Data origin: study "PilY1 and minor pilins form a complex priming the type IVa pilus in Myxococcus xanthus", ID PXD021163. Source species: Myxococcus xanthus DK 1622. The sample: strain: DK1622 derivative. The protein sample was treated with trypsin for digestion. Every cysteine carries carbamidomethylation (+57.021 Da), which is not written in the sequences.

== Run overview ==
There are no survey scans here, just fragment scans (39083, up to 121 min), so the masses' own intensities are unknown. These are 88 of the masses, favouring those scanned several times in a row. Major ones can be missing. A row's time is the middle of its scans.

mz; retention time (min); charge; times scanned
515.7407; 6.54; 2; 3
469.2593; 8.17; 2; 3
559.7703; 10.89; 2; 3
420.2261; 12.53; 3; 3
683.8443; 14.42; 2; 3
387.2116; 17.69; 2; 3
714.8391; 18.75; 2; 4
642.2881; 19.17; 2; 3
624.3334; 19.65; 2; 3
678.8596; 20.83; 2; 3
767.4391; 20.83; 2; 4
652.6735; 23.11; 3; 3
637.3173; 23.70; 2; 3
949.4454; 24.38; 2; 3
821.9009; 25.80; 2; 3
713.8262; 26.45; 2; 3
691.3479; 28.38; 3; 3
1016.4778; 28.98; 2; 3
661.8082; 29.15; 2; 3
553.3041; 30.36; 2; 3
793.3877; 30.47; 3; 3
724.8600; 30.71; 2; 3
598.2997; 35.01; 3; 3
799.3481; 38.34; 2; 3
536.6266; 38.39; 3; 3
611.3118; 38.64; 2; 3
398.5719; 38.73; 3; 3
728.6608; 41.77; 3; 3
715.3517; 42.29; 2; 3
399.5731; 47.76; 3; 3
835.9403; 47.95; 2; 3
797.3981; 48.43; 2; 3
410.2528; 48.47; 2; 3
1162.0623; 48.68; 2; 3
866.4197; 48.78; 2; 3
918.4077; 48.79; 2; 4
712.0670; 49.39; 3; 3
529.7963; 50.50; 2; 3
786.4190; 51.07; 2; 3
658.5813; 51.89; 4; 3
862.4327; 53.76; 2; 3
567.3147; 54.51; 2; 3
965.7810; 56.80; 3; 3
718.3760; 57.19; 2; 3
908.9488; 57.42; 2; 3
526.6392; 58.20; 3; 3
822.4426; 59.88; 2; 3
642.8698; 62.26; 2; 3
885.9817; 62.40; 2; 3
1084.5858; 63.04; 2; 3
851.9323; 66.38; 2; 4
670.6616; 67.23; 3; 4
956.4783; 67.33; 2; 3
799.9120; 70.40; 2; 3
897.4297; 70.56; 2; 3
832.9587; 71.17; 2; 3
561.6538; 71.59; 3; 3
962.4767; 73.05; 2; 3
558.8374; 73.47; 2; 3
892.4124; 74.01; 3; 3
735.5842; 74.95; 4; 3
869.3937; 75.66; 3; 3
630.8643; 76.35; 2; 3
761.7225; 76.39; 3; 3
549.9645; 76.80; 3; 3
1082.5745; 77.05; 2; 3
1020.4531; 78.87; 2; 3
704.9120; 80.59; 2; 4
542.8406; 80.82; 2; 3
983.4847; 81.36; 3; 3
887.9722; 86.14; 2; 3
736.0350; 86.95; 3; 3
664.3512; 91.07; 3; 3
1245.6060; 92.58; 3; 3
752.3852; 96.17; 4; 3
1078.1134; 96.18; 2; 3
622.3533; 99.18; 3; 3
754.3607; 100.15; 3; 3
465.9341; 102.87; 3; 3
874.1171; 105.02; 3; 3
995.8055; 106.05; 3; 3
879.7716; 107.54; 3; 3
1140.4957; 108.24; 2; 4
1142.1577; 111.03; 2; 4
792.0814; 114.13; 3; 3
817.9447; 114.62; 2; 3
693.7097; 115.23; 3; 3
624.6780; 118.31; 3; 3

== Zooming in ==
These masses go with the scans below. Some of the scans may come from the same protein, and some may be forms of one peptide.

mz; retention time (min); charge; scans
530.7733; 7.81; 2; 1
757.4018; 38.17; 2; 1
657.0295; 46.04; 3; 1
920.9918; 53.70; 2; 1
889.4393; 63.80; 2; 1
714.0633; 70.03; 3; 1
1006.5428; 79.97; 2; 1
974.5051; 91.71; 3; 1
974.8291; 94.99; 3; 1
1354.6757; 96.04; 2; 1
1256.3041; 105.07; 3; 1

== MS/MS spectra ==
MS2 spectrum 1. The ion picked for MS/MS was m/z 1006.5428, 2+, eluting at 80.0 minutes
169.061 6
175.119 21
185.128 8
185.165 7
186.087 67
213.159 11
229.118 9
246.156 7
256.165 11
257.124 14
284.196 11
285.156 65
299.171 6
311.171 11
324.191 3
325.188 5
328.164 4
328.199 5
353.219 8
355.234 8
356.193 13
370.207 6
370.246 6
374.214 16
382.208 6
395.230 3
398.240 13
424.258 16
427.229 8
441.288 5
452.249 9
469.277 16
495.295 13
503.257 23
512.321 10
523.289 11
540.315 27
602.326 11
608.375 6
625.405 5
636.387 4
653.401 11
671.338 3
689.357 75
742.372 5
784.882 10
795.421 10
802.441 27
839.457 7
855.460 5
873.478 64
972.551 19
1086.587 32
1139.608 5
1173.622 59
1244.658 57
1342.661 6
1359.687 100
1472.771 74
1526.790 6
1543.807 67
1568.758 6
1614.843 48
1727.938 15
Candidate peptides:
  GQVLAALDASNVAISVEQAR: 0.99
Fragment assignments: y13 at 1359.687, y6 at 689.357, y14 at 1472.771, b2 at 186.087, y15 at 1543.807, b3 at 285.156, y8 at 873.478, y11 at 1173.622, y12 at 1244.658, y16 at 1614.843, y10 at 1086.587, b6 at 540.315, y7 at 802.441, y4 at 503.257, y1 at 175.119, y9 at 972.551, b5 at 469.277, y3 at 374.214, y17 at 1727.938, b4 at 398.240, internal-LAA at 256.165, b6-NH3 at 523.289, b7 at 653.401, internal-VLA at 284.196, internal-VL at 213.159, y5 at 602.326, a6 at 512.321, internal-LD at 229.118, b5-NH3 at 452.249, internal-VLAA at 355.234, internal-LA at 185.128, internal-VL-CO at 185.165, y2 at 246.156, b9 at 839.457, y13-NH3 at 1342.661, b2-NH3 at 169.061, a4 at 370.246, y15-NH3 at 1526.790, y8-H2O at 855.460, b12 at 1139.608, a7 at 625.405

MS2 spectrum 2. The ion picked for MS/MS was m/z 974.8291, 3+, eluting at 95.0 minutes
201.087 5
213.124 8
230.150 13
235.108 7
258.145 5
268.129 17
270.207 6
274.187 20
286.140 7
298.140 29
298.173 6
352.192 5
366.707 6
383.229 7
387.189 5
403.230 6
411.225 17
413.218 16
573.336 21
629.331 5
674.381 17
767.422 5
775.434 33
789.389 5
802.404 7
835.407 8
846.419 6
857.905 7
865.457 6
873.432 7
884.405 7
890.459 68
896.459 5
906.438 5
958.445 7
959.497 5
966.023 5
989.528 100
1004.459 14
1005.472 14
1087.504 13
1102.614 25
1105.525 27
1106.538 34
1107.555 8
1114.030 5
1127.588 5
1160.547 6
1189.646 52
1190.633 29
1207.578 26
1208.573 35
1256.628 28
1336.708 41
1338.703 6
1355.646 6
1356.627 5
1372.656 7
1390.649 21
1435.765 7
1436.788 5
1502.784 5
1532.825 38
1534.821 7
Candidate peptides:
  TKN[Deamidated]VGDSVAMTPSTPVFSIVDTTGLEVR: 0.85
Fragment assignments: y9 at 989.528, y8 at 890.459, y11 at 1189.646, y12 at 1336.708, y14 at 1532.825, y7 at 775.434, b11 at 1105.525, y10 at 1102.614, b14 at 1390.649, y5 at 573.336, y2 at 274.187, internal-TPS-H2O at 268.129, y6 at 674.381, b10 at 1004.459, b2 at 230.150, b11-H2O at 1087.504, b2-NH3 at 213.124, b14-H2O at 1372.656, y13 at 1435.765, b9 at 873.432, internal-FS at 235.108, internal-TPS at 286.140, b8 at 802.404, internal-TPV at 298.173, y3 at 403.230, internal-TPST at 387.189, internal-SVA at 258.145, internal-PSTPVF at 629.331

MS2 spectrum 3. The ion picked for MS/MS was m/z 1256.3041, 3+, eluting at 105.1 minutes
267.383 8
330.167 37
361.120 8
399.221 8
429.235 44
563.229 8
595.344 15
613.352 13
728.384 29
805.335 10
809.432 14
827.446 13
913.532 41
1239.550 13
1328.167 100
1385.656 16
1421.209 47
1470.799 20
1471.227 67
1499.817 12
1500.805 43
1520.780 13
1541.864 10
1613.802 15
Candidate peptides:
  TVEVLADVVGEPSPALRPGALVELDFSTVNQADDDK: 0.90
Fragment assignments: y25^2 at 1328.167, y27^2 at 1421.209, b4 at 429.235, b3 at 330.167, b7 at 728.384, b6-H2O at 595.344, b8-H2O at 809.432, y11 at 1239.550, b6 at 613.352, b8 at 827.446, y7 at 805.335, y5 at 563.229, internal-VLAD at 399.221

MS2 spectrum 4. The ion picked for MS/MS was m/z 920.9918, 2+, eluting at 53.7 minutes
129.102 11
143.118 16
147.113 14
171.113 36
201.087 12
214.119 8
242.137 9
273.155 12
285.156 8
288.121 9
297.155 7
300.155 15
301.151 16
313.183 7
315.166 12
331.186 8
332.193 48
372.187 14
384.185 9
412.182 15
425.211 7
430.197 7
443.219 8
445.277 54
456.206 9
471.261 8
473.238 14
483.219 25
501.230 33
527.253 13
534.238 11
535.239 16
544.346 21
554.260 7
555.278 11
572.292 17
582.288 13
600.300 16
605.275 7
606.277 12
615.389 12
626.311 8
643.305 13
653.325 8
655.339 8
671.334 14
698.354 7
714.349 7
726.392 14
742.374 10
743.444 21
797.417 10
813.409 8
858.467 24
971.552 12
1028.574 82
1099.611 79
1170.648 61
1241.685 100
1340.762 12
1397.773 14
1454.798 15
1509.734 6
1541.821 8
Candidate peptides:
  VAESGGVAAAGLDQAVIGQK: 0.99
Fragment assignments: y13 at 1241.685, y10 at 1028.574, y11 at 1099.611, y12 at 1170.648, y4 at 445.277, y3 at 332.193, b2 at 171.113, b6 at 501.230, b6-H2O at 483.219, y8 at 858.467, y7 at 743.444, y5 at 544.346, internal-SGGV at 301.151, b7 at 600.300, a2 at 143.118, y16 at 1454.798, b3 at 300.155, a6 at 473.238, y1 at 147.113, b8 at 671.334, y15 at 1397.773, b7-H2O at 582.288, y6 at 615.389, internal-AE at 201.087, y3-NH3 at 315.166, y14 at 1340.762, y9 at 971.552, y1-H2O at 129.102, b9 at 742.374, internal-AES at 288.121, b8-H2O at 653.325, b10 at 813.409, internal-GGVA at 285.156, internal-GGV at 214.119, y17 at 1541.821

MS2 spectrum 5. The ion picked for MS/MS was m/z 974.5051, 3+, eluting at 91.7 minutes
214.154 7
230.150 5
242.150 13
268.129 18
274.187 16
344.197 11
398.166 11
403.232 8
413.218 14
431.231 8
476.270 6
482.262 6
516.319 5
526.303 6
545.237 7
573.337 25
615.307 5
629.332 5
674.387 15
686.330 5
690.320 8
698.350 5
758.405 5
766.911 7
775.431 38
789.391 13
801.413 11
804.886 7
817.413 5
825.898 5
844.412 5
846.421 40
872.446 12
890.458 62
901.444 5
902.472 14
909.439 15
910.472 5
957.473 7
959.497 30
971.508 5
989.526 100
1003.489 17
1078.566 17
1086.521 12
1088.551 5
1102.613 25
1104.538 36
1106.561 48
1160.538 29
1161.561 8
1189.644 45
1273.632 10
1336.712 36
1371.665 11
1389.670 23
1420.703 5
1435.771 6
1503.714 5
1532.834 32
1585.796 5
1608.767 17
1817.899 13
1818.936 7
Relative to scan 2, the neutral mass is about 0.97 Da lighter. Shared peaks include that scan's y7, y8, y9, y10, y11, y12, y13 and y14. Moved by the same mass: that scan's b8 to 801.413, b9 to 872.446, b10 to 1003.489, b11 to 1104.538, b14 to 1389.670.
Candidate peptides:
  TKNVGDSVAMTPSTPVFSIVDTTGLEVR: 0.99
Fragment assignments: y9 at 989.526, y8 at 890.458, y11 at 1189.644, y7 at 775.431, b11 at 1104.538, y12 at 1336.712, y14 at 1532.834, y10 at 1102.613, y5 at 573.337, b14 at 1389.670, b10 at 1003.489, y2 at 274.187, y6 at 674.387, b9 at 872.446, b11-H2O at 1086.521, b14-H2O at 1371.665, b8 at 801.413, b3 at 344.197, internal-PVFS at 431.231, y3 at 403.232, internal-PSTPV at 482.262, y13 at 1435.771, b18-H2O^2 at 901.444, internal-PSTPVF at 629.332, b16 at 1585.796, y9-H2O at 971.508, b6 at 615.307, b2 at 230.150, y7-NH3 at 758.405, b14-H2O^2 at 686.330, y4 at 516.319

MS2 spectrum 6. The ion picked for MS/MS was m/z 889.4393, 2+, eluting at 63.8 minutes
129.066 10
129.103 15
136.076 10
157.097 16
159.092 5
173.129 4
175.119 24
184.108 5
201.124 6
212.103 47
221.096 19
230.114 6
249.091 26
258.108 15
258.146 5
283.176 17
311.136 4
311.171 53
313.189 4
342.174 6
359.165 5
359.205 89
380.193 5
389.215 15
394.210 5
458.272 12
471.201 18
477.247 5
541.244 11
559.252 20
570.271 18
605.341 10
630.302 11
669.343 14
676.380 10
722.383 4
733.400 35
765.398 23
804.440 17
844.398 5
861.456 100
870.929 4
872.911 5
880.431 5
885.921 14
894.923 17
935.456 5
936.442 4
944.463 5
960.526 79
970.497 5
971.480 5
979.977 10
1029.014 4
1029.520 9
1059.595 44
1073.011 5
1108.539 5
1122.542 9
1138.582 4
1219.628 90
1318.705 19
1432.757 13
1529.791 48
Candidate peptides:
  M[Oxidation]TPNVCVVGAGAFVPSR: 0.99
Fragment assignments: y9 at 861.456, y12 at 1219.628, y3 at 359.205, y10 at 960.526, internal-PNV at 311.171, y15 at 1529.791, internal-PN at 212.103, y11 at 1059.595, y7 at 733.400, b2 at 249.091, y1 at 175.119, y15^2 at 765.398, b5 at 559.252, y13 at 1318.705, a2 at 221.096, internal-PNVCV at 570.271, internal-PNVC at 471.201, y8 at 804.440, internal-VG at 157.097, internal-VG-CO at 129.103, internal-PNVCVV at 669.343, y4 at 458.272, b5-H2O at 541.244, y5 at 605.341, internal-GA at 129.066, y6 at 676.380, y3-NH3 at 342.174, internal-PN-CO at 184.108, parent-H2O^2 at 880.431, y8-NH3^2 at 394.210

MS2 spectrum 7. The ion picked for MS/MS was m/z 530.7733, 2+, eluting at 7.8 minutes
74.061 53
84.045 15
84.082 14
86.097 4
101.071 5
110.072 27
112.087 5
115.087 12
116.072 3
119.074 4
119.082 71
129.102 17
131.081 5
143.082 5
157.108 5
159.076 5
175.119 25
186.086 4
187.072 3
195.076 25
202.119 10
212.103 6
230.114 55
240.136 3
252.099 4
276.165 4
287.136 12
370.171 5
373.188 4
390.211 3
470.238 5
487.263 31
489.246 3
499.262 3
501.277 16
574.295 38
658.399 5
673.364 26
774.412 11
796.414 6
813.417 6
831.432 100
Candidate peptides:
  TQGTVSPSGAR: 0.99
Fragment assignments: y9 at 831.432, b2 at 230.114, a1 at 74.061, y6 at 574.295, y5 at 487.263, y7 at 673.364, y1 at 175.119, imm. Q-NH3 at 84.045, b3 at 287.136, y8 at 774.412, a2 at 202.119, y9-H2O at 813.417, b2-H2O at 212.103, internal-GT at 159.076, imm. Q at 101.071, b4-H2O at 370.171, imm. R-NH3 at 112.087, y1-H2O at 157.108, y5-NH3 at 470.238, internal-GT-CO at 131.081, y4-NH3 at 373.188, internal-QG at 186.086, y4 at 390.211

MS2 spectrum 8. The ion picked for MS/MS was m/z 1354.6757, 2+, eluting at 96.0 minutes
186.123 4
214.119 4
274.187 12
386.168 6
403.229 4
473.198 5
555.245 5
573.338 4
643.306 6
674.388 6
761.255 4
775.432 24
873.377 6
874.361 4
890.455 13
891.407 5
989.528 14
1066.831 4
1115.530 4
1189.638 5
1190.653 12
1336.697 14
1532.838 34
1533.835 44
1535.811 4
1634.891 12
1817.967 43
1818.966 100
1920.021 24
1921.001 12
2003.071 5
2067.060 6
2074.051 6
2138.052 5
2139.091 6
Compared with scan 5, the neutral mass is about 213.16 Da lighter. Recurring here: scan 5's y5, y6, y7, y8, y9, y11, y12 and y14.
Candidate peptides:
  NVGDSVAM[Oxidation]TPSTPVFSIVDTTGLEVR: 0.99
Fragment assignments: y14 iso1 at 1533.835, y17 at 1817.967, y14 at 1532.838, y7 at 775.432, y9 at 989.528, y12 at 1336.697, y8 at 890.455, y2 at 274.187, b9-H2O at 873.377, y6 at 674.388, b4 at 386.168, b7 at 643.306, y11 at 1189.638, b5 at 473.198, b6-NH3 at 555.245, b2 at 214.119, y5 at 573.338, a2 at 186.123, b9-NH3 at 874.361, y3 at 403.229

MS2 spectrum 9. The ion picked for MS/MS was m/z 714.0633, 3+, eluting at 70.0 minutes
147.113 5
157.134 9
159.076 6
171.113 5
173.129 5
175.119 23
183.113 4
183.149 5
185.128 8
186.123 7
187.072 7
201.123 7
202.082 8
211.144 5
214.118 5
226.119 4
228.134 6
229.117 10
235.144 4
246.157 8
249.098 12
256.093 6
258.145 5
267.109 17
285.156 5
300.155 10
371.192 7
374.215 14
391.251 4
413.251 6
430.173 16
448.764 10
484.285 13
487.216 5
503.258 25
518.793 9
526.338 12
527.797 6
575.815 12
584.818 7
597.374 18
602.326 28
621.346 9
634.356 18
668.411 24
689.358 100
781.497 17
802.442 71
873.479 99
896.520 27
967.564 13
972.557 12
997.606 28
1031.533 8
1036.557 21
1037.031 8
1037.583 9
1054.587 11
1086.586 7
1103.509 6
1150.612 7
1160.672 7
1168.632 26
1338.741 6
Compared with scan 1, this peptide measures about 128.10 Da heavier. Recurring here: that scan's y3, y4, y5, y6, y7, y8, y9 and y10. Moved by the same mass: scan 1's b3 to 413.251 (b4 here), b4 to 526.338 (b5 here), b5 to 597.374 (b6 here), b6 to 668.411 (b7 here), b7 to 781.497 (b8 here).
Candidate peptides:
  KGQVLAALDASNVAISVEQAR: 0.99
Fragment assignments: y6 at 689.358, y8 at 873.479, y7 at 802.442, y5 at 602.326, b9 at 896.520, b12 at 1168.632, y4 at 503.258, b7 at 668.411, y1 at 175.119, b13^2 at 634.356, b6 at 597.374, b8 at 781.497, y3 at 374.215, b10 at 967.564, b10^2 at 484.285, b12-H2O^2 at 575.815, b5 at 526.338, y9 at 972.557, b11 at 1054.587, b9^2 at 448.764, internal-ALD at 300.155, internal-LD at 229.117, internal-LA-CO at 157.134, b11-H2O^2 at 518.793, internal-LA at 185.128, internal-SN at 202.082, y2 at 246.157, internal-IS at 201.123, b12^2 at 584.818, internal-AALD at 371.192, internal-DA at 187.072, b12-H2O at 1150.612, y10 at 1086.586, b2 at 186.123, b4 at 413.251, internal-AS at 159.076, internal-QV at 228.134, b14 at 1338.741, b11^2 at 527.797, internal-IS-CO at 173.129, internal-GQV at 285.156, internal-NV at 214.118, internal-VA at 171.113, b8^2 at 391.251, internal-IS-H2O at 183.113

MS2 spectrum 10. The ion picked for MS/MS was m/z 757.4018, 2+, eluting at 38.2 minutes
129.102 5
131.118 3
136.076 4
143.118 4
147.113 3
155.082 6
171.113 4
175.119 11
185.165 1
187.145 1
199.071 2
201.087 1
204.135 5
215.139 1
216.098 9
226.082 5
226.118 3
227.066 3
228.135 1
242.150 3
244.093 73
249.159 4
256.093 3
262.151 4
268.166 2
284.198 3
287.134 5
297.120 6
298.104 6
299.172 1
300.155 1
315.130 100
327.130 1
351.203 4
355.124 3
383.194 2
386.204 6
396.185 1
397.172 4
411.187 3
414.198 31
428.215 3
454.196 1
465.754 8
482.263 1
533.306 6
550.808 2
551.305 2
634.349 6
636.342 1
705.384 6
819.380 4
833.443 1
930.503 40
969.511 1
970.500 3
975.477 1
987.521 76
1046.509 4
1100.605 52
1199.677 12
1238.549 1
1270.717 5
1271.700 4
Candidate peptides:
  NEAVLGPQATGTISR: 0.99
Fragment assignments: b3 at 315.130, y10 at 987.521, b2 at 244.093, y11 at 1100.605, y9 at 930.503, b4 at 414.198, y12 at 1199.677, y1 at 175.119, a2 at 216.098, y9^2 at 465.754, internal-GP at 155.082, b3-NH3 at 298.104, b3-H2O at 297.120, y5 at 533.306, y7 at 705.384, y6 at 634.349, a4 at 386.204, y13 at 1270.717, a3 at 287.134, b2-H2O at 226.082, internal-AV at 171.113, b4-NH3 at 397.172, internal-AV-CO at 143.118, y2 at 262.151, internal-PQ at 226.118, b2-NH3 at 227.066, y10-NH3 at 970.500, internal-AVL at 284.198, y11^2 iso1 at 551.305, internal-LGP at 268.166, y11^2 at 550.808, internal-EA at 201.087, y8 at 833.443, internal-EAV at 300.155, internal-TI at 215.139, y10-H2O at 969.511, internal-TI-CO at 187.145, b4-H2O at 396.185

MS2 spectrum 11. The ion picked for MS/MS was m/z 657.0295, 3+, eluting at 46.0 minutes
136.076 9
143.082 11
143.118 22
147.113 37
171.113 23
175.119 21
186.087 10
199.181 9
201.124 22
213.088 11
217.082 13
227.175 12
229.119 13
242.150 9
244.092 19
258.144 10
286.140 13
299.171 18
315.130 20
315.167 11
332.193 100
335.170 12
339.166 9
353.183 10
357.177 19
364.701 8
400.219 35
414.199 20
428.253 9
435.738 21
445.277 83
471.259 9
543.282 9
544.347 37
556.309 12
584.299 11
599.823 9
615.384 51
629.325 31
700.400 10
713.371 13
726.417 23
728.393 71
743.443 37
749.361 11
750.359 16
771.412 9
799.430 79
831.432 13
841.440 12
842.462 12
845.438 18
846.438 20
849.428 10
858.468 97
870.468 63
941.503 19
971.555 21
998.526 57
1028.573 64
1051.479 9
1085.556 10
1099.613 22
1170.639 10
Against scan 4, the neutral mass is about 128.10 Da heavier. Shared peaks include that scan's y5, y6, y7, y8, y9, y10, y11 and y12. Shifted by that mass: scan 4's b3 to 428.253 (b4 here), b6 to 629.325 (b7 here), b7 to 728.393 (b8 here), b8 to 799.430 (b9 here), b9 to 870.468 (b10 here).
Candidate peptides:
  KVAESGGVAAAGLDQAVIGQK: 0.99
Fragment assignments: y3 at 332.193, y8 at 858.468, y4 at 445.277, b9 at 799.430, b8 at 728.393, y10 at 1028.573, b10 at 870.468, b12 at 998.526, y6 at 615.384, y1 at 147.113, y5 at 544.347, y7 at 743.443, b9^2 at 400.219, b7 at 629.325, internal-VA at 171.113, y7-NH3 at 726.417, internal-VA-CO at 143.118, y11 at 1099.613, internal-LD-CO at 201.124, y9 at 971.555, b10^2 at 435.738, internal-GLDQ at 414.199, internal-DQA at 315.130, internal-DQ at 244.092, internal-LDQ at 357.177, b11 at 941.503, internal-QAV at 299.171, internal-ES at 217.082, internal-LD at 229.119, internal-GLD at 286.140, b16^2 at 713.371, y8-NH3 at 841.440, b13^2 at 556.309, internal-AA at 143.082, b7^2 at 315.167, b5^2 at 258.144, a8 at 700.400, internal-GQ at 186.087, y12 at 1170.639, b11^2 at 471.259, internal-VAA at 242.150, b4 at 428.253, y17^2 at 771.412, b8^2 at 364.701

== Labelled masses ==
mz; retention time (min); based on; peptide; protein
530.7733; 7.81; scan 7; TQGTVSPSGAR; Efflux transporter, RND family, MFP subunit (Q1D846)
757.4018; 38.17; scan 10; NEAVLGPQATGTISR; Efflux transporter, RND family, MFP subunit (Q1D846)
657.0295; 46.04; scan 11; KVAESGGVAAAGLDQAVIGQK; Efflux transporter, RND family, MFP subunit (Q1D846)
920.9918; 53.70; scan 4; VAESGGVAAAGLDQAVIGQK; Efflux transporter, RND family, MFP subunit (Q1D846)
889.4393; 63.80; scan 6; M[Oxidation]TPNVCVVGAGAFVPSR; Beta-ketoacyl-acyl carrier protein synthase (Q1CVW2)
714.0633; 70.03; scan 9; KGQVLAALDASNVAISVEQAR; Efflux transporter, RND family, MFP subunit (Q1D846)
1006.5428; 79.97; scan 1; GQVLAALDASNVAISVEQAR; Efflux transporter, RND family, MFP subunit (Q1D846)
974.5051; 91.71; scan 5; TKNVGDSVAMTPSTPVFSIVDTTGLEVR; Efflux transporter, RND family, MFP subunit (Q1D846)
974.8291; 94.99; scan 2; TKN[Deamidated]VGDSVAMTPSTPVFSIVDTTGLEVR; Efflux transporter, RND family, MFP subunit (Q1D846)
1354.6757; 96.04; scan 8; NVGDSVAM[Oxidation]TPSTPVFSIVDTTGLEVR; Efflux transporter, RND family, MFP subunit (Q1D846)
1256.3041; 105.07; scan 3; TVEVLADVVGEPSPALRPGALVELDFSTVNQADDDK; Efflux transporter, RND family, MFP subunit (Q1D846)

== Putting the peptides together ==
- Scans 1, 2, 3, 4, 5, 7, 8, 9, 10 and 11: 9 peptides of Efflux transporter, RND family, MFP subunit (MXAN_2968, Q1D846). These scans cover residues 71-85, 96-116, 138-158, 195-222, 239-249 and 267-302 of its 373 residues.